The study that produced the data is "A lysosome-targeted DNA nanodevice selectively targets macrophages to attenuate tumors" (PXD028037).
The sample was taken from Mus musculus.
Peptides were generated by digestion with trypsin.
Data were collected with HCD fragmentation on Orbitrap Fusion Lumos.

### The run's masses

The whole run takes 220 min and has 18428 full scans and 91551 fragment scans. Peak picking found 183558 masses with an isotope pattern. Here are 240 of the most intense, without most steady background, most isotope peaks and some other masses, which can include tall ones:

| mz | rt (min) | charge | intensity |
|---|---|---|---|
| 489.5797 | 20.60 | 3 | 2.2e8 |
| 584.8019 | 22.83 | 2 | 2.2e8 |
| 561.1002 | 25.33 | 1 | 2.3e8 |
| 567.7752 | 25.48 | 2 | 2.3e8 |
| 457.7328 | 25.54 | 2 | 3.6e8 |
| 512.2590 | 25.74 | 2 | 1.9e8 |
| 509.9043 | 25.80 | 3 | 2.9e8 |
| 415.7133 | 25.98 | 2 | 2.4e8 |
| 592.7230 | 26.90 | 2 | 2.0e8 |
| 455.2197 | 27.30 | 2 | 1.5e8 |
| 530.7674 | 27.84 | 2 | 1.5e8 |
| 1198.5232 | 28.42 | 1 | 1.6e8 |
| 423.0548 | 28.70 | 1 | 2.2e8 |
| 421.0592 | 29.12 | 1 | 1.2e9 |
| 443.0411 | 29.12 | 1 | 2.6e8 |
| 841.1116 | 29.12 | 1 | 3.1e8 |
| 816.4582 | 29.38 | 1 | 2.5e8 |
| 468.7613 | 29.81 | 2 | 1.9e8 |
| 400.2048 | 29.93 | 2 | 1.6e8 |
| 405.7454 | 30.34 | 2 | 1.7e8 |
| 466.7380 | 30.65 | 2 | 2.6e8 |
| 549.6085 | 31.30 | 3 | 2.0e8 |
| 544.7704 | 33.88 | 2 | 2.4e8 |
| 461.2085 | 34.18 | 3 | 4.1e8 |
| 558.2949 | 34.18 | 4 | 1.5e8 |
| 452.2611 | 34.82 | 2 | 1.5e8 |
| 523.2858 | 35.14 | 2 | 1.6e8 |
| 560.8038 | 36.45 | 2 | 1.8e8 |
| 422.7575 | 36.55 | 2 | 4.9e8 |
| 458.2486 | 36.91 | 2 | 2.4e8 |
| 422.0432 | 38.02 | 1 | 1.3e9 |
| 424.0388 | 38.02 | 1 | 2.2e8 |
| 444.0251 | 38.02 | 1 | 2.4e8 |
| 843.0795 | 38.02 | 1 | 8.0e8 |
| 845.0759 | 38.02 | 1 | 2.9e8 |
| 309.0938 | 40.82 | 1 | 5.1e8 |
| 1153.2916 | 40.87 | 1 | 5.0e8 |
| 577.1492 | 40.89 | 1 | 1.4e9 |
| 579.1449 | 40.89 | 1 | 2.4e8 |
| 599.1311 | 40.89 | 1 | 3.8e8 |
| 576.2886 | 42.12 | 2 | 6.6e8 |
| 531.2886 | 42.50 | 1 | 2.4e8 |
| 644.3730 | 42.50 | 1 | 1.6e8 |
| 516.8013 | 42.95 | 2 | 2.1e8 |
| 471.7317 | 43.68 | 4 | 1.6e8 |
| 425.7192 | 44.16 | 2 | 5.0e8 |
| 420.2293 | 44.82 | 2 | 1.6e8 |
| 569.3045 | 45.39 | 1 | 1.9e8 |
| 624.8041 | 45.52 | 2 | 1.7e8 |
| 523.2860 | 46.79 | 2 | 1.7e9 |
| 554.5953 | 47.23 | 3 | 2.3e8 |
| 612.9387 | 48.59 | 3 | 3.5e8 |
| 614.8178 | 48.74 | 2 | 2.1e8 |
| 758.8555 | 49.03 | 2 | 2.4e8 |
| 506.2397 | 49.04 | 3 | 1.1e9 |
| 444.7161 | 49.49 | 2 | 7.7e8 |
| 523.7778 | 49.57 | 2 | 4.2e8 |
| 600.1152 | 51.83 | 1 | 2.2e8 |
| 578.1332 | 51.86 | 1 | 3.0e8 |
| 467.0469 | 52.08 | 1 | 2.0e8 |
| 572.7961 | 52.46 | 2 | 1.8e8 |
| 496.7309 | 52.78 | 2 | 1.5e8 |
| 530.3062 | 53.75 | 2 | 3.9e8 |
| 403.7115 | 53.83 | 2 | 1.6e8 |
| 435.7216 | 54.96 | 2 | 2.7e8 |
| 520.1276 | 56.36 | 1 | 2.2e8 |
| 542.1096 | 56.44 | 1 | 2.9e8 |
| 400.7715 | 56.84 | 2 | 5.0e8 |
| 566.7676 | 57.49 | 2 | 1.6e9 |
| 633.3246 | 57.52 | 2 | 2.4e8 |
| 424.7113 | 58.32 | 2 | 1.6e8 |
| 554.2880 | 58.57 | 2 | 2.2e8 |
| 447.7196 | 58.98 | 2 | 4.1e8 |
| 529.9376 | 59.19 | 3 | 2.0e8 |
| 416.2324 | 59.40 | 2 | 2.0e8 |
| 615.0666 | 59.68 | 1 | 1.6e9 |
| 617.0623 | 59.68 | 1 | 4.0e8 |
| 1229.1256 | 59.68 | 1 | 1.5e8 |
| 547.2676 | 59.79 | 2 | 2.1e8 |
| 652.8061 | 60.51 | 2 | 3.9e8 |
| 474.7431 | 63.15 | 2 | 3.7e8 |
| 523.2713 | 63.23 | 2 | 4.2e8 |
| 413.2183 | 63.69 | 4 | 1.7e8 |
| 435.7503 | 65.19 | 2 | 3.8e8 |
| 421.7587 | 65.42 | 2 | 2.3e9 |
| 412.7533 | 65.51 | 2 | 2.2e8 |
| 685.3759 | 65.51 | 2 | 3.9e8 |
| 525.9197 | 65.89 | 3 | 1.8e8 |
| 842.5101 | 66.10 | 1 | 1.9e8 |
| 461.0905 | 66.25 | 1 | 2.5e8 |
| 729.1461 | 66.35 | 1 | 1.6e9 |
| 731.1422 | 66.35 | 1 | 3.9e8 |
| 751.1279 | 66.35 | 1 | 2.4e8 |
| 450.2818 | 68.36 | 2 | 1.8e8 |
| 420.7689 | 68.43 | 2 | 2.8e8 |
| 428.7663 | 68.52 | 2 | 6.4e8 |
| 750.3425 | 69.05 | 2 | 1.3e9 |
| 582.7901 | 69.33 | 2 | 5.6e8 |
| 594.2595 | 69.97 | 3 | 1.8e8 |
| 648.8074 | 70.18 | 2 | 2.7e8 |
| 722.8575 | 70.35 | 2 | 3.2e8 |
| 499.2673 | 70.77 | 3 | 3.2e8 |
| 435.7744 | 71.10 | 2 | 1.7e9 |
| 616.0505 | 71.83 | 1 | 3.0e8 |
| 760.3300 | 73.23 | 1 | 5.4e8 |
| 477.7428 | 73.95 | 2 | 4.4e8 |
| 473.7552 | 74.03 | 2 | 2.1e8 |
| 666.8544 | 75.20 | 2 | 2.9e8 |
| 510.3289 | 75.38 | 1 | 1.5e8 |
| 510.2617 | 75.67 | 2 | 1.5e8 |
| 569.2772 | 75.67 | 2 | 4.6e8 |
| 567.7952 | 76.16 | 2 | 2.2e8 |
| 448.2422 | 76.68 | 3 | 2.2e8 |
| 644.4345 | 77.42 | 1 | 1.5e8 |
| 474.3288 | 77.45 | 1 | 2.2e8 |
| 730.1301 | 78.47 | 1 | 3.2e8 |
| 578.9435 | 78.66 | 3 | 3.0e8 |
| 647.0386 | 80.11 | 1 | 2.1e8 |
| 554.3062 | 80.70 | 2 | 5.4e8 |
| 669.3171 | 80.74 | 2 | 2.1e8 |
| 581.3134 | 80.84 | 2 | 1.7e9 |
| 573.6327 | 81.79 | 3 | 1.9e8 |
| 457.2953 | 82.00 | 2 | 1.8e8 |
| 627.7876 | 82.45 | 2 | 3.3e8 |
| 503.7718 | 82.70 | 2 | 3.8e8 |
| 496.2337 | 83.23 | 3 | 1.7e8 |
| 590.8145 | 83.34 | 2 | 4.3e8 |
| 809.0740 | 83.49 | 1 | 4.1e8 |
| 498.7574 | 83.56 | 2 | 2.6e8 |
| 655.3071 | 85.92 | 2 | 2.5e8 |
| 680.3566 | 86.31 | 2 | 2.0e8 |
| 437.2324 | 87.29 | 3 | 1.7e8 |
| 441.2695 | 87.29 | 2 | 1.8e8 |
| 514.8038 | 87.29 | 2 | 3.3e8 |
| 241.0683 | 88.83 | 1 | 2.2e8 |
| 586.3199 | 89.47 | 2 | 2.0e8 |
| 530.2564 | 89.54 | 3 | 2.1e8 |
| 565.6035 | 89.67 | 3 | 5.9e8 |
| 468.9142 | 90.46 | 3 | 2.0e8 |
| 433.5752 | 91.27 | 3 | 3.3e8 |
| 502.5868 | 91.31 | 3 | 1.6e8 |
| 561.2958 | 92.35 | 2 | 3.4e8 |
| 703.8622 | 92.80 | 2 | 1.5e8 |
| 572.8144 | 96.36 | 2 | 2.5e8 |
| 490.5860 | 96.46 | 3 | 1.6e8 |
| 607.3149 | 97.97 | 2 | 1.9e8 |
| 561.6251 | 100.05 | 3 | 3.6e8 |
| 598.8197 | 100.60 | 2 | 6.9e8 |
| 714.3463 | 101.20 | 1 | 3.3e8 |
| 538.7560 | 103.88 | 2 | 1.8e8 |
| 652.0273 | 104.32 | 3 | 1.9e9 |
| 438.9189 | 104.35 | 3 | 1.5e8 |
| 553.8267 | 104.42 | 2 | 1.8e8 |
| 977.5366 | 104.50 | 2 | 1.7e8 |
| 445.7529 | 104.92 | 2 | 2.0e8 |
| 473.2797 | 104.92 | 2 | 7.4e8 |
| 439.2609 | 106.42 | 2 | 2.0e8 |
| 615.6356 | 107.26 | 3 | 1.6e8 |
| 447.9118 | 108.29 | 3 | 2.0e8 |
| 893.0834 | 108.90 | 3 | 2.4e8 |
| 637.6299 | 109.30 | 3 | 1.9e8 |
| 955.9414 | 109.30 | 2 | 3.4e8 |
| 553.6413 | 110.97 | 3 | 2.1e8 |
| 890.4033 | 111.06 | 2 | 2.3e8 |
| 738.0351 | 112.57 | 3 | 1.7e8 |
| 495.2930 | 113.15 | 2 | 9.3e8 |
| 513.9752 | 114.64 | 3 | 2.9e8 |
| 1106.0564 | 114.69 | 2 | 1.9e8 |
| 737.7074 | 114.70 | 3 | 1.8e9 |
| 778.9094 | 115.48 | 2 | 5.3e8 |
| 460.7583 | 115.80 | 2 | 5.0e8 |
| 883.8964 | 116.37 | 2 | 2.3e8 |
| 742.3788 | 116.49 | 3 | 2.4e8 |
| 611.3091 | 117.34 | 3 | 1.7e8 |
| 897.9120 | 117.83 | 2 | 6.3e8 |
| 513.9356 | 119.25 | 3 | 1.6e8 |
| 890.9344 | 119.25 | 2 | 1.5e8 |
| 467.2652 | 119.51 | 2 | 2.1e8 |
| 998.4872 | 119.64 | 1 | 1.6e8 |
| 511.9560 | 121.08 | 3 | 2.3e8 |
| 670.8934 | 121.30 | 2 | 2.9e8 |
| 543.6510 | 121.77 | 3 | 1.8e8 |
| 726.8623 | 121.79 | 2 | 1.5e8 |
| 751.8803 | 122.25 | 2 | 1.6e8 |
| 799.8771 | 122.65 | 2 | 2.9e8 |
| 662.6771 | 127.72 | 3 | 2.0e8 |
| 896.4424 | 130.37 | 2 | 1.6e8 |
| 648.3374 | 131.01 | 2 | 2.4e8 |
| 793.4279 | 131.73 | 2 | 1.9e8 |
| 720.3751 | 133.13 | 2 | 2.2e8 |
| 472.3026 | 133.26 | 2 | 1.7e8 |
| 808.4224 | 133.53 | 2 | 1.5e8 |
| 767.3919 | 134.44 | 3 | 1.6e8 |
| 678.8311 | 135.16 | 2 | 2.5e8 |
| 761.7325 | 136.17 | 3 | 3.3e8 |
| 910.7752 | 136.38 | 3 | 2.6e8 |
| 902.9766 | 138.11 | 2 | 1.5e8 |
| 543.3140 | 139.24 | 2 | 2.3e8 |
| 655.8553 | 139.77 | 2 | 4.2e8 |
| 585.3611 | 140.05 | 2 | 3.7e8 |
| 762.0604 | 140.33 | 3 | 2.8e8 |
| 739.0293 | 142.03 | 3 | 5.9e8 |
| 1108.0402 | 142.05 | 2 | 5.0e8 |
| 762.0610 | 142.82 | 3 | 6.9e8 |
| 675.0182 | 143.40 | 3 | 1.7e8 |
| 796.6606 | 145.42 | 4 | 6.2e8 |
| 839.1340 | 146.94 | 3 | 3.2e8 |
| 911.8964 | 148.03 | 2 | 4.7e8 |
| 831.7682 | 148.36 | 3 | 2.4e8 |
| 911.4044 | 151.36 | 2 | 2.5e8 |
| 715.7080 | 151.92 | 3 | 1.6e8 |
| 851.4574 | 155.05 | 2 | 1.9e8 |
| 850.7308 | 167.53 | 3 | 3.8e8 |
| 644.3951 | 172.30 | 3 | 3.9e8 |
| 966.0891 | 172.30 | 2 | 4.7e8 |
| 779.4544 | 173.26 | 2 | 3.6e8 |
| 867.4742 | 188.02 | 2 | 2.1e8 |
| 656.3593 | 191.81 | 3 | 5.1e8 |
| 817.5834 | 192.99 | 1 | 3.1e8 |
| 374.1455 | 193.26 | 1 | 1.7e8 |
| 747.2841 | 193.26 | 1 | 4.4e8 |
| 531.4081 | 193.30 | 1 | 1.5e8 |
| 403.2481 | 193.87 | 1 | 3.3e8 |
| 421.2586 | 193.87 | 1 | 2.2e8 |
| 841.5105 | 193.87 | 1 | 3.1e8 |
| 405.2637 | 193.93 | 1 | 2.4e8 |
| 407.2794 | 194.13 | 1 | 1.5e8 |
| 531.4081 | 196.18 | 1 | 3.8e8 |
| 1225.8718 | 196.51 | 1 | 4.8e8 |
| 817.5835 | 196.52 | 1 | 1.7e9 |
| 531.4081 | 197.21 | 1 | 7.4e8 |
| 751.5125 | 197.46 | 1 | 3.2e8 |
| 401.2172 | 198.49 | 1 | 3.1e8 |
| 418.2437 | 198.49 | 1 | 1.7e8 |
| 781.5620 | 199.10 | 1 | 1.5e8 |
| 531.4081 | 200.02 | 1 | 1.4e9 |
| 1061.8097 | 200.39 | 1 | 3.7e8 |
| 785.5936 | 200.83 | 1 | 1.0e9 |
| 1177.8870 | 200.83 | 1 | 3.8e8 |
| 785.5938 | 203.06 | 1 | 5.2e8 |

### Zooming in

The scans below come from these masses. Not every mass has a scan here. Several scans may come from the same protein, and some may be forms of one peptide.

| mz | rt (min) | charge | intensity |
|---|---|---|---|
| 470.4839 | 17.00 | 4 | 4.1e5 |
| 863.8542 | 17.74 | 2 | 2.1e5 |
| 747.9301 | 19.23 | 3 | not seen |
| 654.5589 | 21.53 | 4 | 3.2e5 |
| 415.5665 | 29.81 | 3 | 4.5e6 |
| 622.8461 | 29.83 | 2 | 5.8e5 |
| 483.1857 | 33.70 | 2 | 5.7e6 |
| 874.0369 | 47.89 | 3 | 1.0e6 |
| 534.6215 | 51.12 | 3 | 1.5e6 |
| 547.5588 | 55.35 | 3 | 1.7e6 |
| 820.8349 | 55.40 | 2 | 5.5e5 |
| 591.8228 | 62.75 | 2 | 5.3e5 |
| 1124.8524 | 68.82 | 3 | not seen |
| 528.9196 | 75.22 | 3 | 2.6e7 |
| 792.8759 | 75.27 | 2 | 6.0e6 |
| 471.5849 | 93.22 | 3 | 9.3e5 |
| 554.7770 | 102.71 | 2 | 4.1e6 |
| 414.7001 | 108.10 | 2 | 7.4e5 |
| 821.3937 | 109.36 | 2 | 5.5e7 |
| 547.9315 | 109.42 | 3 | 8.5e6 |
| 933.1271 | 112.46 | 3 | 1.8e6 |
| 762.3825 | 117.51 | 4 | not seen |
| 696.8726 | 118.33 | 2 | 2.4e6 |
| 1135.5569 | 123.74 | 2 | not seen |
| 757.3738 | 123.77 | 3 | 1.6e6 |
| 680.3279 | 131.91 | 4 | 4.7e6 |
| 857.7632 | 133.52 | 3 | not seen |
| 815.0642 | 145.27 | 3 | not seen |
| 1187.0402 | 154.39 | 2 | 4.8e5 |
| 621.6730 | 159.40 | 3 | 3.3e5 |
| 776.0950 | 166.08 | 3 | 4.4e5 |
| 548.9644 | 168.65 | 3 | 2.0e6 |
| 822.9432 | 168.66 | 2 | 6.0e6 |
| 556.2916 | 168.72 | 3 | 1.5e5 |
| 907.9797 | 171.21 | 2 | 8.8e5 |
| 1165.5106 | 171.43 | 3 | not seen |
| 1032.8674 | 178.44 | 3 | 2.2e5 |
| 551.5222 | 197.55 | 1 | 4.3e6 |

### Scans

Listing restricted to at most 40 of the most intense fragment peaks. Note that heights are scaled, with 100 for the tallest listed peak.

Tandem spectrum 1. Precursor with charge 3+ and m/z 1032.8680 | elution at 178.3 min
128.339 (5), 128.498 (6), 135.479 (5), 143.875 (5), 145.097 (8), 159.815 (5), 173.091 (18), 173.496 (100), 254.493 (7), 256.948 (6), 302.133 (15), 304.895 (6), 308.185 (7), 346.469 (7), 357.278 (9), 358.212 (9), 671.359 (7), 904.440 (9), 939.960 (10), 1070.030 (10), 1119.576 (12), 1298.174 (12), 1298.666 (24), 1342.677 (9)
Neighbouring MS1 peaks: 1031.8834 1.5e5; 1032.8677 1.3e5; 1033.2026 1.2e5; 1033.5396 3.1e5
First choice: TAELSPFIVFIAPTDQGTQTEALQQLQK + a sodium ion in place of a proton (+21.982 Da) (site open) 0.40
Explained peaks:
145.10 a2
173.09 b2
302.13 b3
358.21 int. PFI
904.44 y16++
939.96 y17++
1070.03 y19++
1119.58 y20++
1298.17 y23++
1298.67 y23++ iso1

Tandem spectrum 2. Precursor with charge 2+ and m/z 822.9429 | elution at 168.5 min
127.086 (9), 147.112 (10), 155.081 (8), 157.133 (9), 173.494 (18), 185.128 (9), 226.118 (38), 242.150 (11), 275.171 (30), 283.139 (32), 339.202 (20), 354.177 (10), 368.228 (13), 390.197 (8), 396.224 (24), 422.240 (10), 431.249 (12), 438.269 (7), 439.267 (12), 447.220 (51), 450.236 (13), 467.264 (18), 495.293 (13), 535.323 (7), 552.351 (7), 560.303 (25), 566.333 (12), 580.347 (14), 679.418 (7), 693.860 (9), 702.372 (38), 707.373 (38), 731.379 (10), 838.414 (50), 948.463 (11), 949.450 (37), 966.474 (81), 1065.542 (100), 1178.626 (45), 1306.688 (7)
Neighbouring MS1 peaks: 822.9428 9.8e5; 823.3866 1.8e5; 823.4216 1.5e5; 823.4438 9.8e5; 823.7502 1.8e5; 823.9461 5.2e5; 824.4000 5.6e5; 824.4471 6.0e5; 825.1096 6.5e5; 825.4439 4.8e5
First choice: LAGPQLVQMFIGDGAK 0.99
Explained peaks:
127.09 int. GP-CO
147.11 y1
155.08 int. GP
157.13 a2
185.13 b2
226.12 int. PQ
242.15 b3
275.17 y3
283.14 int. GPQ
339.20 b4
354.18 int. AGPQ
390.20 y4
396.22 int. GPQL
438.27 int. PQLV
439.27 a5
447.22 y5
450.24 b5-NH3
467.26 b5
552.35 a6
560.30 y6
566.33 int. PQLVQ
580.35 b6
679.42 b7
693.86 y13-NH3++
702.37 y13++
707.37 y7
838.41 y8
948.46 y9-H2O
949.45 y9-NH3
966.47 y9
1065.54 y10
1178.63 y11
1306.69 y12

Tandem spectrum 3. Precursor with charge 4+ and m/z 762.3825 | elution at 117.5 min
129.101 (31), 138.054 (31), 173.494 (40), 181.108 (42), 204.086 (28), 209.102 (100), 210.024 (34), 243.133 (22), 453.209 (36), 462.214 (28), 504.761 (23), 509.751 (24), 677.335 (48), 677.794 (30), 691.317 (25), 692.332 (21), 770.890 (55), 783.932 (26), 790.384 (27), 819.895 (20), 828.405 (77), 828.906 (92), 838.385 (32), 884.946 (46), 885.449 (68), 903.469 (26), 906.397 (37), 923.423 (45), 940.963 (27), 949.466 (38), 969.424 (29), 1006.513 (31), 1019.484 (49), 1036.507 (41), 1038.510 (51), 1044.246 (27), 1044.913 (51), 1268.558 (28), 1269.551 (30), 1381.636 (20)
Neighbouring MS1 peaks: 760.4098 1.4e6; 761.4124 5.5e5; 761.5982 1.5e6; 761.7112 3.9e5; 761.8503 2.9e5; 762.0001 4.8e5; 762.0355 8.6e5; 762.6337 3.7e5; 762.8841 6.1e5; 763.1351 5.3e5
First choice: QGSLHVGDEILEIN[Deamidated]GTNVTNHSVDQLQK 0.60
Explained peaks:
129.10 y1-H2O
453.21 b9-H2O++
462.21 b9++
509.75 b10-H2O++
770.89 y14++
819.90 y15-NH3++
828.41 y15++
828.91 y15++ iso1
884.95 y16++
885.45 y16++ iso1
906.40 b9-NH3
923.42 b9
940.96 y17-NH3++
949.47 y17++
1019.48 b10-NH3
1036.51 b10

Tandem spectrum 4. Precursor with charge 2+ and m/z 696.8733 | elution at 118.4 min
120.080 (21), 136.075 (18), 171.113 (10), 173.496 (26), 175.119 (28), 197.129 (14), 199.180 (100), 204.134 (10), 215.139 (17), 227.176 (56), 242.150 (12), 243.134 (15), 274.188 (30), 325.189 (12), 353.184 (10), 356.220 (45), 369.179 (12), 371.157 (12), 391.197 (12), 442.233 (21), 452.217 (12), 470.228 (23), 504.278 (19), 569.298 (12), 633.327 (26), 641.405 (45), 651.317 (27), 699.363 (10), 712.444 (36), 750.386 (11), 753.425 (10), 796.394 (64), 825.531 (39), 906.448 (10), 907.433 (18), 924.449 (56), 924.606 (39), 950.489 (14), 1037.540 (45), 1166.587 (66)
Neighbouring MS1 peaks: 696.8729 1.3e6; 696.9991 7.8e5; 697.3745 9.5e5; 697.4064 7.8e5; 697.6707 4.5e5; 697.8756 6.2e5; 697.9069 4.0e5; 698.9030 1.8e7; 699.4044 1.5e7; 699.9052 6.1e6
First choice: LIEIQYELTDR 0.99
Explained peaks:
136.08 imm. Y
175.12 y1
197.13 int. LT-H2O
199.18 a2
215.14 int. LT
227.18 b2
242.15 int. IQ
243.13 int. IE
356.22 b3
391.20 y3
504.28 y4
633.33 y5
796.39 y6
906.45 y7-H2O
907.43 y7-NH3
924.45 y7
1037.54 y8
1166.59 y9

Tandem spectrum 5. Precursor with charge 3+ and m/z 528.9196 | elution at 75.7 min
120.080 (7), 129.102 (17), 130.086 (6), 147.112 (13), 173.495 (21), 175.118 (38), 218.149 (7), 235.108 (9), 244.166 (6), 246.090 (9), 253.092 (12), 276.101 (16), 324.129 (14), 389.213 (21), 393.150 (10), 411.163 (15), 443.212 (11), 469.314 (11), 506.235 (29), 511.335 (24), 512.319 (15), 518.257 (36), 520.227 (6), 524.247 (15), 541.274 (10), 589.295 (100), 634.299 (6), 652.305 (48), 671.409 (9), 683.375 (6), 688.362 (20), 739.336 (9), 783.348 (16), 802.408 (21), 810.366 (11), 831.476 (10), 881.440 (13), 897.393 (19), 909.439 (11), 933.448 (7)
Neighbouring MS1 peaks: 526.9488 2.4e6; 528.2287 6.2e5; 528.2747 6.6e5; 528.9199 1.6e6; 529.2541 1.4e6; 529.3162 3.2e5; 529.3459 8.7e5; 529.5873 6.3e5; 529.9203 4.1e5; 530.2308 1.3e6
First choice: DHASIQMNVAEVDR 0.99
Explained peaks:
175.12 y1
246.09 int. MN
253.09 b2
324.13 b3
389.21 y3
393.15 b4-H2O
411.16 b4
506.24 b5-H2O
518.26 y4
524.25 b5
589.30 y5
634.30 b6-H2O
652.31 b6
688.36 y6
783.35 b7
802.41 y7
897.39 b8
933.45 y8

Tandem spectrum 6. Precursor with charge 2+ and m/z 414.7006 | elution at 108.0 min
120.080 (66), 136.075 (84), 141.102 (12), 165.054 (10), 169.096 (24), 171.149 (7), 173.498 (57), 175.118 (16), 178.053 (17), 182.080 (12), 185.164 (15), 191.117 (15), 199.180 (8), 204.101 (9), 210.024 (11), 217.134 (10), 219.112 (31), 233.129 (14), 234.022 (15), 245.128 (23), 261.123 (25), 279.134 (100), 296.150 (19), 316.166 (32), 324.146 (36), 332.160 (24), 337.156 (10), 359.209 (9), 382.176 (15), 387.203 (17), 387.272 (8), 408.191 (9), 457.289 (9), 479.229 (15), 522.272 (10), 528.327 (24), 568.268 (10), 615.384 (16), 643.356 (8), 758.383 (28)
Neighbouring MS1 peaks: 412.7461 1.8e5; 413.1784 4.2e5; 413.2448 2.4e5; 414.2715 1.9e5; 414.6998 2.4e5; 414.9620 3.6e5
First choice: FAYPAPY 0.98
Explained peaks:
120.08 imm. F
136.08 imm. Y
182.08 y1
191.12 a2
219.11 b2
261.12 y2-H2O
279.13 y2
332.16 y3-H2O
382.18 b3
479.23 b4

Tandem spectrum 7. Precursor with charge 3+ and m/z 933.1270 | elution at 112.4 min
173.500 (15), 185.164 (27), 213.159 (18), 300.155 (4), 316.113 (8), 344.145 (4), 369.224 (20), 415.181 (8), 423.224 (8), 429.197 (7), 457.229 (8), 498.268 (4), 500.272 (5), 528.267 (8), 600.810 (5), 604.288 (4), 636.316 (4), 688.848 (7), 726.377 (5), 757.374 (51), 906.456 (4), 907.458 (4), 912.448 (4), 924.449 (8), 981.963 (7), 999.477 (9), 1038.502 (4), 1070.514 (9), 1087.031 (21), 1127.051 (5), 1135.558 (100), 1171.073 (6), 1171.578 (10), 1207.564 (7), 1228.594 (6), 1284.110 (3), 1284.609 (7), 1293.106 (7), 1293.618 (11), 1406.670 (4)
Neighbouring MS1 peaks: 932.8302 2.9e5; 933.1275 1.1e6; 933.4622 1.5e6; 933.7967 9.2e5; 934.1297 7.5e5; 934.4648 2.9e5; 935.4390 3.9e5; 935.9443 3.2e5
First choice: IVEDAPPIDLQAEAQHASGEVEEPPR 0.99
Explained peaks:
185.16 a2
213.16 b2
316.11 int. EDA
344.15 int. VED
369.22 y3
415.18 int. VEDA
423.22 int. PPID
457.23 b4
498.27 y4
500.27 a5
528.27 b5
604.29 y11++
726.38 y6
912.45 y8
924.45 y17++
981.96 y18++
999.48 y9
1038.50 y19++
1070.51 y10
1087.03 y20++
1127.05 y21-NH3++
1135.56 y21++
1171.07 y22++
1171.58 y22++ iso1
1207.56 y11
1228.59 y23++
1284.11 y24-H2O++
1284.61 y24-NH3++
1293.11 y24++
1293.62 y24++ iso1
1406.67 y13

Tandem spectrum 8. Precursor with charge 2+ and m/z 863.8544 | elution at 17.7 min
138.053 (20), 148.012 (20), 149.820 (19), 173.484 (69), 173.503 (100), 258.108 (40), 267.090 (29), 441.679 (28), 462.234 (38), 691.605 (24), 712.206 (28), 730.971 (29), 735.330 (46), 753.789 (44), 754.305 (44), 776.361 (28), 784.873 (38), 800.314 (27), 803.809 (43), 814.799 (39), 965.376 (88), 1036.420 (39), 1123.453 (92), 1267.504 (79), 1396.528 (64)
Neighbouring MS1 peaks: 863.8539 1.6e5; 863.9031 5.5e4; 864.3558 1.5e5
First choice: TTQEGSSADDTGDTEGR 0.90
Explained peaks:
258.11 int. QE
462.23 y4
735.33 y7
754.31 y15-NH3++
965.38 y9
1036.42 y10
1123.45 y11
1267.50 y13

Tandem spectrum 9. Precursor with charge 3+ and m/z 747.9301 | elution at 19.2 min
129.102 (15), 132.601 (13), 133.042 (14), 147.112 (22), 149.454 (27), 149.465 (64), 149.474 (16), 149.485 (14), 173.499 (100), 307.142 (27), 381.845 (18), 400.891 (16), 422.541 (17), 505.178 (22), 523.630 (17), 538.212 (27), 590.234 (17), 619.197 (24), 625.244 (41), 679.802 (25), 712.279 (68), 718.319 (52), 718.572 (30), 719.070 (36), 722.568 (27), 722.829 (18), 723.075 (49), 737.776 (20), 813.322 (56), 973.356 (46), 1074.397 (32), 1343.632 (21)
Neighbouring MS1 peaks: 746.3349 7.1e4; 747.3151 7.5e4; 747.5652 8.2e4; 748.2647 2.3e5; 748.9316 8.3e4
First choice: PNC[Carbamidomethyl]SC[Carbamidomethyl]STGGSC[Carbamidomethyl]TC[Carbamidomethyl]TSSC[Carbamidomethyl]AC[Carbamidomethyl]K 0.90
Explained peaks:
129.10 y1-H2O
133.04 imm. C(cam)
147.11 y1
307.14 y2
538.21 y4
619.20 b5
625.24 y5
712.28 y6
813.32 y7
973.36 y8
1074.40 y9

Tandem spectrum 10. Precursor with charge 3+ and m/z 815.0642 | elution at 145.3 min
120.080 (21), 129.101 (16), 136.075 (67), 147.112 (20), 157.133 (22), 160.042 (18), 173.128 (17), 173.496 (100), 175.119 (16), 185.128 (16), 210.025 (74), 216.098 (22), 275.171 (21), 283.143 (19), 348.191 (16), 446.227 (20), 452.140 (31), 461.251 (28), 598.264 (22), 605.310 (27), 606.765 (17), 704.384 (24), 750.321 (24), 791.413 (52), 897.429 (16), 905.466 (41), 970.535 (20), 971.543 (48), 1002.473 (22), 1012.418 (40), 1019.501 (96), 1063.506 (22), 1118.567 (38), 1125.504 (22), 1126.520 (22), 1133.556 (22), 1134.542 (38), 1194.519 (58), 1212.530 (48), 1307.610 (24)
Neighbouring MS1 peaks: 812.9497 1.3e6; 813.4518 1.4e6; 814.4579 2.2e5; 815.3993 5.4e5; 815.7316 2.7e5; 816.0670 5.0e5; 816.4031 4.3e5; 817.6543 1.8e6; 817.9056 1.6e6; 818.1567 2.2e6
First choice: SQYAHYFDLSLVNNSVDETLK 0.99
Explained peaks:
120.08 imm. F
129.10 y1-H2O
136.08 imm. Y
147.11 y1
216.10 b2
598.26 b10-NH3++
605.31 y5
606.77 b10++
704.38 y6
750.32 b6
791.41 y7
905.47 y8
1002.47 y9-NH3
1012.42 b8
1019.50 y9
1118.57 y10
1125.50 b9
1194.52 b10-H2O
1212.53 b10
1307.61 b11-H2O

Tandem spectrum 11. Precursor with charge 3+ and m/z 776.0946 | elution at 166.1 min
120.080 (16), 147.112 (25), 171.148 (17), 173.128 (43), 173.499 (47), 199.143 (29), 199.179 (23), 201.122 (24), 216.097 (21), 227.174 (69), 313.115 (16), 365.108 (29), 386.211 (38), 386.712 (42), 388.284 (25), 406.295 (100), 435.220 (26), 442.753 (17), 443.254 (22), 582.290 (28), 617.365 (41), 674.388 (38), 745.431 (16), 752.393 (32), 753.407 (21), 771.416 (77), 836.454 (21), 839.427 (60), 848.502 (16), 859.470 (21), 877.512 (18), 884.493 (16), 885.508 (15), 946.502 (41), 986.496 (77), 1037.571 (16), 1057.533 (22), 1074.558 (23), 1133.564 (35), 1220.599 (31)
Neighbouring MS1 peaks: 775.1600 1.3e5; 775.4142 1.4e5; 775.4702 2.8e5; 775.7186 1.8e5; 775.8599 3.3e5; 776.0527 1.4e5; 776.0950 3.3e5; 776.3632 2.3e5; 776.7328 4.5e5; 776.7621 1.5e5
First choice: VVSPGIDLSGLTLQSNAPSMLVK 0.90
Explained peaks:
147.11 y1
171.15 a2
199.14 b2
674.39 y6
745.43 y7
859.47 y8
946.50 y9
1057.53 y10-NH3
1074.56 y10

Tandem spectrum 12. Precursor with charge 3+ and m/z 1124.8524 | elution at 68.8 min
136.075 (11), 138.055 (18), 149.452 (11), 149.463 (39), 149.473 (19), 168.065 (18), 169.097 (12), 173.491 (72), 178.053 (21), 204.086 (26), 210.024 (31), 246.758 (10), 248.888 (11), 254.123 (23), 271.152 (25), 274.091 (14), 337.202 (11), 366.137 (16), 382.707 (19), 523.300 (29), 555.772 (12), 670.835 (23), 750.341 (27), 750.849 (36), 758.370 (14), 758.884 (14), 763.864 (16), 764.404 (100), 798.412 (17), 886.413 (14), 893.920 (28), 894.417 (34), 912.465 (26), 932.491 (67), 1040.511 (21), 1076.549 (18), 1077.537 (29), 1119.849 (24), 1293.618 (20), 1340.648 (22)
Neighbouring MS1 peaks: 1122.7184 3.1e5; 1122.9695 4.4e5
First choice: NRPETSLNQSNVTTEDMYTN[Deamidated]GSPAPGSPAHAK 0.90
Explained peaks:
136.08 imm. Y
169.10 int. PA
254.12 b2-NH3
271.15 b2
382.71 y8++
523.30 y5
555.77 b10-NH3++
670.84 b12++
764.40 y8
798.41 b7
893.92 b16++
894.42 b16++ iso1
912.47 b8
932.49 y10
1040.51 b9
1076.55 y12
1340.65 b12

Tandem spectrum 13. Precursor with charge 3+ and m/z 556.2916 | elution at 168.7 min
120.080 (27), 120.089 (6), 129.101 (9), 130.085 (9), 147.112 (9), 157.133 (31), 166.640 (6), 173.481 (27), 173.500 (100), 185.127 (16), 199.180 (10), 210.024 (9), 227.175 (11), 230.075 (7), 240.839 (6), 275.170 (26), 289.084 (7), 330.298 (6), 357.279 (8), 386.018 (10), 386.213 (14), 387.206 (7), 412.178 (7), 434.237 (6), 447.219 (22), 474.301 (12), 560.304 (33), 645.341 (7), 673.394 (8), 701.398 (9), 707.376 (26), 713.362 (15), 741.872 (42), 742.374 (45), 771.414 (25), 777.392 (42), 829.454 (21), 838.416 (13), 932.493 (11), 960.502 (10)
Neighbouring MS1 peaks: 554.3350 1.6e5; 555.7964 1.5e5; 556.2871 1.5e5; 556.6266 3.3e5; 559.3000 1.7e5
First choice: no confident match

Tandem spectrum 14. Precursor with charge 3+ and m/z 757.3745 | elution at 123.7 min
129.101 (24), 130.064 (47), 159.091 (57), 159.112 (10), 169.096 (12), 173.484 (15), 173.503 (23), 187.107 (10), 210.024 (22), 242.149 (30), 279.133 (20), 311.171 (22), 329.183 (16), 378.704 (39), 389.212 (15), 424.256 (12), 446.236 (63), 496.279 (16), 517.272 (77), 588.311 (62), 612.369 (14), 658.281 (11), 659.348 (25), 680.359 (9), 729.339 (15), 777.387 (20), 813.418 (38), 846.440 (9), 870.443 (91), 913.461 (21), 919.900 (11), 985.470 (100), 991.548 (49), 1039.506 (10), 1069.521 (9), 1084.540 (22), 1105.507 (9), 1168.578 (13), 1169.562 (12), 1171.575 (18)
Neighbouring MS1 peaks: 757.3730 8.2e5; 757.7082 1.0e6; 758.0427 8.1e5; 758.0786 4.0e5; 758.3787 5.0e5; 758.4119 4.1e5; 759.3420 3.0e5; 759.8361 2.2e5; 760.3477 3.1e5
First choice: IQSLGLGEDWSVDGGPAAAGGGQK 0.99
Explained peaks:
129.10 y1-H2O
159.09 imm. W
159.11 int. SV-CO
169.10 int. PA
187.11 int. SV
242.15 b2
311.17 b3-H2O
329.18 b3
378.70 y9++
389.21 y4
424.26 b4-H2O
446.24 y5
517.27 y6
588.31 y7
612.37 b6
659.35 y8
813.42 y10
870.44 y11
913.46 b9
985.47 y12
1084.54 y13
1171.58 y14

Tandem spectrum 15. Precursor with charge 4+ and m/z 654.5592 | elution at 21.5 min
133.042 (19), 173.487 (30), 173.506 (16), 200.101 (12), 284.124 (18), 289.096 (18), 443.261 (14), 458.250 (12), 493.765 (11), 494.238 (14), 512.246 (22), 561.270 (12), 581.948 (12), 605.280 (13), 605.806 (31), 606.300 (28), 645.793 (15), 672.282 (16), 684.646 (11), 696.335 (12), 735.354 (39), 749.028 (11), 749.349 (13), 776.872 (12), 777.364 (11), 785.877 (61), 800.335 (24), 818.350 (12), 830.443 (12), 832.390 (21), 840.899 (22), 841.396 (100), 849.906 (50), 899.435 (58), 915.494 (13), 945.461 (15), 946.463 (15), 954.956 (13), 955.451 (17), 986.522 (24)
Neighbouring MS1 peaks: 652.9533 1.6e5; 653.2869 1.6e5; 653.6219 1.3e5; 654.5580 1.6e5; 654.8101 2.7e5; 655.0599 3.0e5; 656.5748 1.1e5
First choice: QATASAC[Carbamidomethyl]QVQTGSDHKDTASHSSLK 0.90
Explained peaks:
133.04 imm. C(cam)
200.10 b2
284.12 b3-NH3
289.10 int. C[Carbamidomethyl]Q
512.25 b6-H2O
605.81 y11++
672.28 b7-H2O
735.35 y14++
776.87 y15-H2O++
777.36 y15-NH3++
785.88 y15++
800.34 b8-H2O
818.35 b8
830.44 y8
840.90 y16-H2O++
841.40 y16-NH3++
849.91 y16++
899.44 y17++
945.46 y9
946.46 y9 iso1
954.96 y18-NH3++
955.45 y18-NH3++ iso1

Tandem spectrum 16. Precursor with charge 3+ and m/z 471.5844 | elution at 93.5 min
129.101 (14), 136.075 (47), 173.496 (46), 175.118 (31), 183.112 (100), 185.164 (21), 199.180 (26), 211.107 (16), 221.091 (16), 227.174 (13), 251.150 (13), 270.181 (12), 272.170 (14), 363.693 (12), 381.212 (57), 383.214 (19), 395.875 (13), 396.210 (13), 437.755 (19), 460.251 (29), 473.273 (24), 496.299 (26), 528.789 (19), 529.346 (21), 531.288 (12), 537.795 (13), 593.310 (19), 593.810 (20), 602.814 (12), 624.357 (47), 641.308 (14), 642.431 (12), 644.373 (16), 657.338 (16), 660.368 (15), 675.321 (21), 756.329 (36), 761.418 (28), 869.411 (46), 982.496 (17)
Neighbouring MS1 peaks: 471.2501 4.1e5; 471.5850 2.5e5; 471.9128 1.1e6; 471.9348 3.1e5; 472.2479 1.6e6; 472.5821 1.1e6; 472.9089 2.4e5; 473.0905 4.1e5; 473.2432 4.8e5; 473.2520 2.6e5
First choice: QVE[Dehydrated]EALHQLHAR 0.45; QVEE[Dehydrated]ALHQLHAR 0.45
Explained peaks (top candidate):
175.12 y1
211.11 b2-NH3
381.21 y6++
383.21 y3
395.88 y10+++
396.21 y10+++ iso1
437.76 y7++
473.27 y8++
496.30 y4
528.79 y9-H2O++
537.80 y9++
593.31 y10++
593.81 y10++ iso1
624.36 y5
761.42 y6

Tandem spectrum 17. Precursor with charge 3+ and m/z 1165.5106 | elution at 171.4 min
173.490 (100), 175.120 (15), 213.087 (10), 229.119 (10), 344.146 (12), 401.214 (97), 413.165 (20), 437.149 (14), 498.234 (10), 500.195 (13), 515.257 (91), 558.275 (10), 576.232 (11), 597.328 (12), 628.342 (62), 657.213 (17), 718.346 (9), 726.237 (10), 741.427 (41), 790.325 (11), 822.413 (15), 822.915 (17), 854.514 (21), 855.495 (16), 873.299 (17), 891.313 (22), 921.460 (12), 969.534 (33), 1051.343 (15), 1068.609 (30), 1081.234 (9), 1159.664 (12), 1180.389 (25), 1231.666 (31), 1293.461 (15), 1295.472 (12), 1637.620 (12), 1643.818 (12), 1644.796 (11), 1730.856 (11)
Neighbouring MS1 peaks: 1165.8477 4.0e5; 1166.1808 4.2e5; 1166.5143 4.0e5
First choice: HDDSSDSFC[Carbamidomethyl]EIDDIQSPDAEYVDLLLNPER 0.99
Explained peaks:
175.12 y1
213.09 int. PD
229.12 int. ID
344.15 int. IDD
401.21 y3
413.17 int. PDAE
437.15 b4-H2O
498.23 y4-NH3
515.26 y4
576.23 int. PDAEY
628.34 y5
657.21 b6
726.24 b7-H2O
741.43 y6
822.41 y14++
822.92 y14++ iso1
854.51 y7
873.30 b8-H2O
891.31 b8
921.46 y16-NH3++
969.53 y8
1051.34 b9
1068.61 y9
1180.39 b10
1231.67 y10
1293.46 b11
1643.82 y14
1730.86 y15

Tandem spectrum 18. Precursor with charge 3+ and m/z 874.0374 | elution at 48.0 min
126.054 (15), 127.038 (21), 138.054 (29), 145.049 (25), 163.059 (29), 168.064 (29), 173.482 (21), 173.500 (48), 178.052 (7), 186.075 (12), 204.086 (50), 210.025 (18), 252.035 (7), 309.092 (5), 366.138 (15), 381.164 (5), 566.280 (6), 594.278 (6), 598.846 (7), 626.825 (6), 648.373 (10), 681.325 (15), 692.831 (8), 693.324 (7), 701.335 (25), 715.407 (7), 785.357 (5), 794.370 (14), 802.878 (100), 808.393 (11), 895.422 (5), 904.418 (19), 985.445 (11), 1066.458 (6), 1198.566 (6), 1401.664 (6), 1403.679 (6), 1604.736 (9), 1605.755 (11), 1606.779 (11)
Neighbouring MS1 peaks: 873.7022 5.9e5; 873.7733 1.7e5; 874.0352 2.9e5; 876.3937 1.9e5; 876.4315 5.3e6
First choice: WGHN[Glycan:HexNAc2Hex5]VTEFQQR isolated at M+2 0.90
Explained peaks:
138.05 HexNAc fragment oxonium
168.06 HexNAc-2H2O oxonium
186.08 HexNAc-H2O oxonium
204.09 HexNAc oxonium
366.14 HexHexNAc oxonium
381.16 b3
566.28 a5
594.28 b5
701.34 Y0++
802.88 Y1++
808.39 y6
904.42 Y2++
985.45 Y3++
1066.46 Y4++
1198.57 y10-NH3
1401.66 Y0
1604.74 Y1

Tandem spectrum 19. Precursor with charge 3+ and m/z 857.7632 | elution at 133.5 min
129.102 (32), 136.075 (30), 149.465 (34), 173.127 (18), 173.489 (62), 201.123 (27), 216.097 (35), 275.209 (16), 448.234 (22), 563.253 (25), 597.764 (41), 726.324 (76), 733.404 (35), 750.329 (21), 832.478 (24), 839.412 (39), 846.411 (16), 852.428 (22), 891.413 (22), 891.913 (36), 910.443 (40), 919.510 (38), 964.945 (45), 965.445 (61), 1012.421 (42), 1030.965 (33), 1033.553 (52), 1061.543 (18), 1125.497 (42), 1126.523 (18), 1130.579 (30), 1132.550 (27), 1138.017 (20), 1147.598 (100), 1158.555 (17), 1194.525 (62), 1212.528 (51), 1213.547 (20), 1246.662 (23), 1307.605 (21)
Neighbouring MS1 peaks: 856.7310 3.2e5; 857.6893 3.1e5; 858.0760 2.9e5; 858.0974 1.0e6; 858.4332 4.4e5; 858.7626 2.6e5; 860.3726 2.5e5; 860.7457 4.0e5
Against scan 10, this peptide measures about 128.10 Da heavier. Recurring here: that scan's b2, b6, b8, b9 and b10. Shifted by that mass: scan 10's y1 to 275.21 (y2 here), y5 to 733.40 (y6 here), y6 to 832.48 (y7 here), y7 to 919.51 (y8 here), y8 to 1033.55 (y9 here).
First choice: SQYAHYFDLSLVNNSVDETLKK 0.99
Explained peaks:
129.10 y1-H2O
136.08 imm. Y
173.13 int. LS-CO
201.12 int. LS
216.10 b2
275.21 y2
563.25 b9++
597.76 b10-H2O++
733.40 y6
750.33 b6
832.48 y7
919.51 y8
1012.42 b8
1033.55 y9
1061.54 y18++
1125.50 b9
1130.58 y10-NH3
1147.60 y10
1194.53 b10-H2O
1212.53 b10
1246.66 y11
1307.61 b11-H2O

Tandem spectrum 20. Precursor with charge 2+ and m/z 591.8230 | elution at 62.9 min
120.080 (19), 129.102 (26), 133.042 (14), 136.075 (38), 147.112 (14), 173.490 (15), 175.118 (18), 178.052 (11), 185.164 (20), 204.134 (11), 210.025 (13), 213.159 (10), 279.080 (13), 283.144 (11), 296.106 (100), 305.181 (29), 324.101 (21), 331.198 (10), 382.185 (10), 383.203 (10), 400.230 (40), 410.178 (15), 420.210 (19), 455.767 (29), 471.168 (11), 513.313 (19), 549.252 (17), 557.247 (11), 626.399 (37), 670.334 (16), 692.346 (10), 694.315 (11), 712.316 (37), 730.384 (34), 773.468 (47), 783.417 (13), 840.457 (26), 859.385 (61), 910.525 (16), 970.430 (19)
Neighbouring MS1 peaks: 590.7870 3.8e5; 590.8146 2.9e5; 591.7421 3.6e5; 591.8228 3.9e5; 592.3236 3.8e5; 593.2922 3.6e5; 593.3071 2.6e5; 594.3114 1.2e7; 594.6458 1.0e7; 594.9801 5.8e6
First choice: SGQHFLIPQR 0.99
Explained peaks:
120.08 imm. F
175.12 y1
382.19 a4
383.20 y3-NH3
400.23 y3
410.18 b4
455.77 y7++
513.31 y4
557.25 b5
626.40 y5
670.33 b6
773.47 y6
783.42 b7
910.53 y7

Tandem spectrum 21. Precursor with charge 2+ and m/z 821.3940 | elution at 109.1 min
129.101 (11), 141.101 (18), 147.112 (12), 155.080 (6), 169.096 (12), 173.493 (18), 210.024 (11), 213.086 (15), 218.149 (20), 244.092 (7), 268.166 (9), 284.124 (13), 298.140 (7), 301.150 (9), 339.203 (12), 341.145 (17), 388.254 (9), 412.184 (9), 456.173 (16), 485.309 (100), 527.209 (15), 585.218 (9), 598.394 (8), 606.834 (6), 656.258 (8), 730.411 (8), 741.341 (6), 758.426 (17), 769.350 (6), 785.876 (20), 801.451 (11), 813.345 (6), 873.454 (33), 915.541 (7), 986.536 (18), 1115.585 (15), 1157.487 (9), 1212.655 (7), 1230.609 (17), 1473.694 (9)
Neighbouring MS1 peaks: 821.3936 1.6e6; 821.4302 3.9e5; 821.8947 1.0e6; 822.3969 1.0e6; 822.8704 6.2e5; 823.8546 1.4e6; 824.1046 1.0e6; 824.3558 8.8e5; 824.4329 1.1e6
First choice: DGAPSPMMPNEARLR 0.85
Explained peaks:
244.09 b3
341.15 b4
758.43 y6

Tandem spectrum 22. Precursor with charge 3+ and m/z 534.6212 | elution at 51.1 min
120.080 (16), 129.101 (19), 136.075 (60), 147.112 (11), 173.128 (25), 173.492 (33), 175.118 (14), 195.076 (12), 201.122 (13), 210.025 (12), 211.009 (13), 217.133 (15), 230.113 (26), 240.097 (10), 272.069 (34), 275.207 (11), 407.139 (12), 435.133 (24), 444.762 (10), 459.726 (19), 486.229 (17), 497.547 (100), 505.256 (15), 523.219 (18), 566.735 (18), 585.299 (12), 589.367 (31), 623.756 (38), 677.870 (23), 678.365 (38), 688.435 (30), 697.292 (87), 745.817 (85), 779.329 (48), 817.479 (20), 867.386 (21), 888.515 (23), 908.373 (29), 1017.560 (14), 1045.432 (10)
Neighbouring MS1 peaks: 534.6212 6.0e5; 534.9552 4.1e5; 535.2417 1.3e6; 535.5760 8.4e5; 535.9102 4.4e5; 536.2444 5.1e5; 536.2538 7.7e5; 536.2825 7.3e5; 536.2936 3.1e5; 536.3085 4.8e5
First choice: TQQQVEAEVSNIKK 0.99
Explained peaks:
129.10 y1-H2O
147.11 y1
230.11 b2
275.21 y2
444.76 y8++
486.23 b4
585.30 b5
589.37 y5
677.87 y12-H2O++
678.37 y12-NH3++
688.44 y6
817.48 y7
888.52 y8
1017.56 y9
Probably mixed in: IPFNSHEGGC[Carbamidomethyl]GAAMR, 3+, precursor 535.24. Ions: y1 175.12, y5 505.26, y8 779.33, y9 908.37, y10 1045.43

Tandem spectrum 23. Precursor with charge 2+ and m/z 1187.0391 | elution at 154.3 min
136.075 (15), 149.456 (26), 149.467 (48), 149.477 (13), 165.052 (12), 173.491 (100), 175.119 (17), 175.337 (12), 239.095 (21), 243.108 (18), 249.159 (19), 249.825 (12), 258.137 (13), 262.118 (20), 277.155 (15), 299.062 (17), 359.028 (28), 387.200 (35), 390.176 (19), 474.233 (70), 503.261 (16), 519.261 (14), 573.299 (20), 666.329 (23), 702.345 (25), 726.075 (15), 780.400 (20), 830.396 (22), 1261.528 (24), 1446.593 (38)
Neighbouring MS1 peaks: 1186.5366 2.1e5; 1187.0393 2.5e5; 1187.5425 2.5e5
First choice: unassigned

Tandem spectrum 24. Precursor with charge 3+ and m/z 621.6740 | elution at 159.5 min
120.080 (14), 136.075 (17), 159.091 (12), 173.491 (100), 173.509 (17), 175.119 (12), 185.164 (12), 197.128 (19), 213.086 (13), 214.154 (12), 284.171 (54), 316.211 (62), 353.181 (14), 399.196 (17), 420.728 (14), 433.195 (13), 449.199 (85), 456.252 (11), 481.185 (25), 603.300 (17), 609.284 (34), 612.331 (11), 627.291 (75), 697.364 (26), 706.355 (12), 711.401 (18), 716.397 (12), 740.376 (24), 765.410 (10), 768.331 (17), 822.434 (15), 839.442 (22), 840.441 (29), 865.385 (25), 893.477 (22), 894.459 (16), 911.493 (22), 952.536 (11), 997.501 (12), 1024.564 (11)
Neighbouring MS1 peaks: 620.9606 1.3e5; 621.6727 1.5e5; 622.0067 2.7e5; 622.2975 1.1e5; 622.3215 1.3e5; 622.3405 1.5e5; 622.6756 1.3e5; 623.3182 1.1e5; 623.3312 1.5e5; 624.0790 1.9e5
First choice: QIQELVEAIVLPMN[Deamidated]HK 0.60
Explained peaks:
214.15 a2
284.17 y2
353.18 b3-NH3
399.20 y3
481.19 int. PMN[Deamidated]H
612.33 b5
627.29 y5
711.40 b6
740.38 y6
822.43 b7-H2O
839.44 y7
840.44 b7
893.48 b8-H2O
894.46 b8-NH3
911.49 b8
952.54 y8
1024.56 b9

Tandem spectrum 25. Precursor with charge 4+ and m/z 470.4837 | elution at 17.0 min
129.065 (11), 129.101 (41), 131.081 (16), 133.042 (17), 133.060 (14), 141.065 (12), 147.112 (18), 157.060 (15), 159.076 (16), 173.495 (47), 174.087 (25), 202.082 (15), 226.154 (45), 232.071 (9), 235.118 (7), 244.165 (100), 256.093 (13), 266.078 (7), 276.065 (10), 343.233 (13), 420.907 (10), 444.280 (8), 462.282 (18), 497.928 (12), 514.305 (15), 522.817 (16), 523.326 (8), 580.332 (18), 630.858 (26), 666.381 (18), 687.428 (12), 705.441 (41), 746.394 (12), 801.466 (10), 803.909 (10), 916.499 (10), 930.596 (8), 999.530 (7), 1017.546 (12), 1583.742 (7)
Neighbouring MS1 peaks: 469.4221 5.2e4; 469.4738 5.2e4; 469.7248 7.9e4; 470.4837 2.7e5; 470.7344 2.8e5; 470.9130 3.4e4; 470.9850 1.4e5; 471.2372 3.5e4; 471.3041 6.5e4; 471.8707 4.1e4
First choice: NSADC[Carbamidomethyl]ATDNPKPHKVPK 0.99
Explained peaks:
129.10 y1-H2O
131.08 int. SA-CO
133.04 imm. C(cam)
141.07 int. SA-H2O
147.11 y1
159.08 int. SA
174.09 a2
202.08 b2
226.15 y2-H2O
235.12 int. PH
244.17 y2
256.09 b3-NH3
276.07 int. DC[Carbamidomethyl]
343.23 y3
420.91 y11+++
462.28 int. PHKV
497.93 y13+++
514.31 y9-NH3++
522.82 y9++
580.33 y10++
630.86 y11++
666.38 y12++
687.43 int. PKPHKV
705.44 y6
746.39 y13++
803.91 y14++
930.60 y8

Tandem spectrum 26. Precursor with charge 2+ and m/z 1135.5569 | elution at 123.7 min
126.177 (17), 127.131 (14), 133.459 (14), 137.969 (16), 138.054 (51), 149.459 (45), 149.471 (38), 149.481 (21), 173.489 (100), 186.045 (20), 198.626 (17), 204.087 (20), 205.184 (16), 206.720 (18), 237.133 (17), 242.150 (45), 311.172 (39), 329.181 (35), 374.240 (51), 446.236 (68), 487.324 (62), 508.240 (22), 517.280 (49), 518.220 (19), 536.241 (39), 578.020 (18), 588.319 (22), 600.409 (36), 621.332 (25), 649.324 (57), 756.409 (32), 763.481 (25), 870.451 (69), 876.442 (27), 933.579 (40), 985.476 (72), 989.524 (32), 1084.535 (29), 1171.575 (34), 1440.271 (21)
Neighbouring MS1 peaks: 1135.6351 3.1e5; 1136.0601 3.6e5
The same neutral mass as scan 14, in a different charge state and at about the same time. Shared peaks include scan 14's b3, y5, y6, y7, y11, y12, y13 and y14.
First choice: IQSLGLGEDWSVDGGPAAAGGGQK 0.90
Explained peaks:
242.15 b2
311.17 b3-H2O
329.18 b3
446.24 y5
517.28 y6
588.32 y7
756.41 y9
870.45 y11
985.48 y12
1084.54 y13
1171.58 y14

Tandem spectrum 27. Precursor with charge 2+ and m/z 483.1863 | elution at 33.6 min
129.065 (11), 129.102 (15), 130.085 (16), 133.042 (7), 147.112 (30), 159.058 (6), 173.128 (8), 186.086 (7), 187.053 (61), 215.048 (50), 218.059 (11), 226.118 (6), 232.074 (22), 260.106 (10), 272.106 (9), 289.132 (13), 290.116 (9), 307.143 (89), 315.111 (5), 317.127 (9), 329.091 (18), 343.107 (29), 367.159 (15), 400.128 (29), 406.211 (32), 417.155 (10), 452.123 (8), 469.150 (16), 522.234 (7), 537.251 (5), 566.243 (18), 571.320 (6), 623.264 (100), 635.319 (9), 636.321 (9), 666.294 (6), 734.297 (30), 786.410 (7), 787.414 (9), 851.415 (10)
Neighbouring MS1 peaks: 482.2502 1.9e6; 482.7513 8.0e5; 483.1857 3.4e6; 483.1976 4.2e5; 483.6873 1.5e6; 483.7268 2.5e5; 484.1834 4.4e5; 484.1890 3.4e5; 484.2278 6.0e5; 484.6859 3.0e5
First choice: C[Pyro-carbamidomethyl]AQGC[Carbamidomethyl]VC[Carbamidomethyl]K 0.75
Explained peaks:
129.10 y1-H2O
130.09 y1-NH3
133.04 imm. C(cam)
147.11 y1
186.09 int. QG
187.05 a2
215.05 b2
218.06 int. GC[Carbamidomethyl]
260.11 int. C[Carbamidomethyl]V
289.13 y2-H2O
290.12 y2-NH3
307.14 y2
315.11 a3
317.13 int. GC[Carbamidomethyl]V
343.11 b3
400.13 b4
406.21 y3
417.16 int. AQGC[Carbamidomethyl]
566.24 y4
623.26 y5
734.30 y6-NH3

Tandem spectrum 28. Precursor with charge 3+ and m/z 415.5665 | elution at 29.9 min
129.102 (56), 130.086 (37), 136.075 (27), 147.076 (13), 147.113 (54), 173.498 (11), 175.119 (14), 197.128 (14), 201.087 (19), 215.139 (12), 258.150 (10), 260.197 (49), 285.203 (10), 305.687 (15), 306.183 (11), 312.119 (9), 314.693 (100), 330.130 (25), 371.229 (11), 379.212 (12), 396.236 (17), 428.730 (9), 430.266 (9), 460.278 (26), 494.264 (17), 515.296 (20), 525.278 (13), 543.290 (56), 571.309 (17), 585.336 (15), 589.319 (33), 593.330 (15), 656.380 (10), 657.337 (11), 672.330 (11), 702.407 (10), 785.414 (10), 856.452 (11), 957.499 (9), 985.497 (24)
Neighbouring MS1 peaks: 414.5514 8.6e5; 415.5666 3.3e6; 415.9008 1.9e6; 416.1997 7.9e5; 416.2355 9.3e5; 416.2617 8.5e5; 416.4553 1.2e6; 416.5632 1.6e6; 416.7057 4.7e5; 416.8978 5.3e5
First choice: RKEEIEAEIK 0.99
Explained peaks:
129.10 y1-H2O
130.09 y1-NH3
147.11 y1
201.09 int. EA
260.20 y2
285.20 b2
312.12 int. EAE-H2O
330.13 int. EAE
371.23 y3-H2O
396.24 b3-H2O
428.73 b7++
460.28 y4
515.30 a4
525.28 b4-H2O
543.29 b4
571.31 y5-H2O
589.32 y5
656.38 b5
702.41 y6
785.41 b6
856.45 b7
957.50 a8
985.50 b8

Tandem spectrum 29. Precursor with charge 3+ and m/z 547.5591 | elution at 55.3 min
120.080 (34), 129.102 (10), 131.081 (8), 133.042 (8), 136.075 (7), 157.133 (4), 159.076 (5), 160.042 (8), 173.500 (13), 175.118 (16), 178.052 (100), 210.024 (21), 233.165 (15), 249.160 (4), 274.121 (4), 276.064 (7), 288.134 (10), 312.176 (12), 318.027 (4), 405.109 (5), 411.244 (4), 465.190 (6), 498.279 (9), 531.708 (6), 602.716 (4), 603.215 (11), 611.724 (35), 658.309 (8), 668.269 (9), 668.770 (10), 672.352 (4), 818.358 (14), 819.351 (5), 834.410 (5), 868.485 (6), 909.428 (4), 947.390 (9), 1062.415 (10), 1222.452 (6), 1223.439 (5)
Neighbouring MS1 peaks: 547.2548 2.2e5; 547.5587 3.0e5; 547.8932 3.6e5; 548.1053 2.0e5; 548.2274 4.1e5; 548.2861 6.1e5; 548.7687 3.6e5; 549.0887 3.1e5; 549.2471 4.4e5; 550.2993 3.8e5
First choice: GTFIC[Carbamidomethyl]DEC[Carbamidomethyl]C[Carbamidomethyl]SVHR 0.99
Explained peaks:
120.08 imm. F
131.08 a2
133.04 imm. C(cam)
159.08 b2
175.12 y1
274.12 int. IC[Carbamidomethyl]
276.06 int. C[Carbamidomethyl]D
288.13 b3-H2O
312.18 y2
405.11 int. C[Carbamidomethyl]DE
411.24 y3
465.19 y7-H2O++
498.28 y4
531.71 y8++
602.72 y9-H2O++
603.22 y9-NH3++
611.72 y9++
658.31 y5
668.27 y10++
668.77 y10++ iso1
947.39 y7
1062.42 y8
1222.45 y9

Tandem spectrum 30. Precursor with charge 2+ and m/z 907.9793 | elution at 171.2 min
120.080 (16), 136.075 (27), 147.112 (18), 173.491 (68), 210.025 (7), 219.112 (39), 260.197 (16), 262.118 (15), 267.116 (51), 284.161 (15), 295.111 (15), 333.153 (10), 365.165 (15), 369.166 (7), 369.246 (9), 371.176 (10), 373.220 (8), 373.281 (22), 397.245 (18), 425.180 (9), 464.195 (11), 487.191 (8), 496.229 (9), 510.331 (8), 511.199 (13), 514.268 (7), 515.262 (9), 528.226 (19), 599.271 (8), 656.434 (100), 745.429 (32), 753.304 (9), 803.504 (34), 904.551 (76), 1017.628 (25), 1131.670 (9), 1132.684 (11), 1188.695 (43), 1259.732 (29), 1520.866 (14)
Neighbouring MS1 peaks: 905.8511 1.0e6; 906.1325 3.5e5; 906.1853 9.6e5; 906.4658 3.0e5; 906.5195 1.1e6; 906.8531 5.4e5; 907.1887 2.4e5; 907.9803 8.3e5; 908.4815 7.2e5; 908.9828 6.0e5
First choice: YMGGFAGNITFPSVILK 0.99
Explained peaks:
120.08 imm. F
136.08 imm. Y
147.11 y1
219.11 int. FA
260.20 y2
262.12 int. GGF
267.12 a2
284.16 int. PSV
295.11 b2
333.15 int. GGFA
373.28 y3
397.25 int. PSVI
510.33 int. PSVIL
656.43 y6
803.50 y7
904.55 y8
1017.63 y9
1131.67 y10
1188.70 y11
1259.73 y12
1520.87 y15

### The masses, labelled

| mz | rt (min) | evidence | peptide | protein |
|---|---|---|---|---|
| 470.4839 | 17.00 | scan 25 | NSADC[Carbamidomethyl]ATDNPKPHKVPK | Atrx |
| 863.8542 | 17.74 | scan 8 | TTQEGSSADDTGDTEGR | Atrx |
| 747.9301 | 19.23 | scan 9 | PNC[Carbamidomethyl]SC[Carbamidomethyl]STGGSC[Carbamidomethyl]TC[Carbamidomethyl]TSSC[Carbamidomethyl]AC[Carbamidomethyl]K | Mt1 |
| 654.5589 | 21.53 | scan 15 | QATASAC[Carbamidomethyl]QVQTGSDHKDTASHSSLK | Git2 |
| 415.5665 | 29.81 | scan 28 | RKEEIEAEIK | Psmd9 |
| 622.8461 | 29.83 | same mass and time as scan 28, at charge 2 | RKEEIEAEIK | Psmd9 |
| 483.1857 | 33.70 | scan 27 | C[Pyro-carbamidomethyl]AQGC[Carbamidomethyl]VC[Carbamidomethyl]K (uncertain) | Mt1, if the peptide is right |
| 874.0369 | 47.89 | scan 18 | WGHN[Glycan:HexNAc2Hex5]VTEFQQR isolated at M+2 | Ero1a |
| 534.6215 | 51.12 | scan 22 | TQQQVEAEVSNIKK | Cops7b |
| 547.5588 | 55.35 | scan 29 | GTFIC[Carbamidomethyl]DEC[Carbamidomethyl]C[Carbamidomethyl]SVHR | Git2 |
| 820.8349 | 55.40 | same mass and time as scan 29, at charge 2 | GTFIC[Carbamidomethyl]DEC[Carbamidomethyl]C[Carbamidomethyl]SVHR | Git2 |
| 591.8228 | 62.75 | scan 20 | SGQHFLIPQR | Git2 |
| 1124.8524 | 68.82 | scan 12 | NRPETSLNQSNVTTEDMYTN[Deamidated]GSPAPGSPAHAK | Mpp1 |
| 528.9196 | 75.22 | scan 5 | DHASIQMNVAEVDR | Rps21 |
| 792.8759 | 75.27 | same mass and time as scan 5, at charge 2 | DHASIQMNVAEVDR | Rps21 |
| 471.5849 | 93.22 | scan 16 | QVE[Dehydrated]EALHQLHAR (site uncertain) | Psmd9 |
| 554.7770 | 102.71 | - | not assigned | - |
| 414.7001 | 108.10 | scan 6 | FAYPAPY | Mpp1 |
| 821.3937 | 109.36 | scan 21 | DGAPSPMMPNEARLR | Polr2b |
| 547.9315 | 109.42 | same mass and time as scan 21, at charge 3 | DGAPSPMMPNEARLR | Polr2b |
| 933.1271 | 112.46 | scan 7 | IVEDAPPIDLQAEAQHASGEVEEPPR | Polr2b |
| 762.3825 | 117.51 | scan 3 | QGSLHVGDEILEIN[Deamidated]GTNVTNHSVDQLQK (uncertain) | Mpp1, if the peptide is right |
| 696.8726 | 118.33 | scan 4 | LIEIQYELTDR | Git2 |
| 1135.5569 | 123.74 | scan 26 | IQSLGLGEDWSVDGGPAAAGGGQK | Plod1 |
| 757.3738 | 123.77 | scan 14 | IQSLGLGEDWSVDGGPAAAGGGQK | Plod1 |
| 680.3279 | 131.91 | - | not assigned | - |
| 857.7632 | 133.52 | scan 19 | SQYAHYFDLSLVNNSVDETLKK | Mpp1 |
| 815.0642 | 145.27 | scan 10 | SQYAHYFDLSLVNNSVDETLK | Mpp1 |
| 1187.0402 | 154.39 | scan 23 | not assigned | - |
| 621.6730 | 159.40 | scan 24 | QIQELVEAIVLPMN[Deamidated]HK (uncertain) | Psmc3, if the peptide is right |
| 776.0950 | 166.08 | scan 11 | VVSPGIDLSGLTLQSNAPSMLVK | Smad4 |
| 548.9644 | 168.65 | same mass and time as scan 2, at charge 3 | LAGPQLVQMFIGDGAK | Psmc3 |
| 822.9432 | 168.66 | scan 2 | LAGPQLVQMFIGDGAK | Psmc3 |
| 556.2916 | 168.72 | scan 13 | not assigned | - |
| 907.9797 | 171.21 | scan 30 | YMGGFAGNITFPSVILK | Ndufb3 |
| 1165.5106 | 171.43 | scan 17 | HDDSSDSFC[Carbamidomethyl]EIDDIQSPDAEYVDLLLNPER | Ero1a |
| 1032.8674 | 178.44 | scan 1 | TAELSPFIVFIAPTDQGTQTEALQQLQK, carrying a sodium ion in place of a proton (+21.982 Da) at an undetermined site (only a guess) | Mpp1, if the peptide is right |
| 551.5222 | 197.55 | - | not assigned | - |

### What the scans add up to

- Scans 4, 15, 20 and 29: 4 peptides of ARF GTPase-activating protein GIT2 (Git2, Q9JLQ2). These scans cover residues 27-39, 219-229, 243-252 and 427-451 of its 708 residues.
- Scans 6, 10, 12 and 19: 4 peptides of 55 kDa erythrocyte membrane protein (Mpp1, P70290). These scans cover residues 31-62, 310-316 and 424-445 of its 466 residues. Scans 1 and 3 may belong here too.
- Scans 7 and 21: 2 peptides of DNA-directed RNA polymerase II subunit RPB2 (Polr2b, Q8CFI7). These scans cover residues 58-83 and 102-116 of its 1174 residues.
- Scans 8 and 25: 2 peptides of Transcriptional regulator ATRX (Atrx, Q61687). These scans cover residues 690-706 and 849-865 of its 2476 residues.
- Scans 16 and 28: 2 peptides of 26S proteasome non-ATPase regulatory subunit 9 (Psmd9, Q9CR00). These scans cover residues 29-38 and 92-103 of its 222 residues.
- Scans 17 and 18: 2 peptides of ERO1-like protein alpha (Ero1a, Q8R180). These scans cover residues 157-186 and 273-283 of its 464 residues.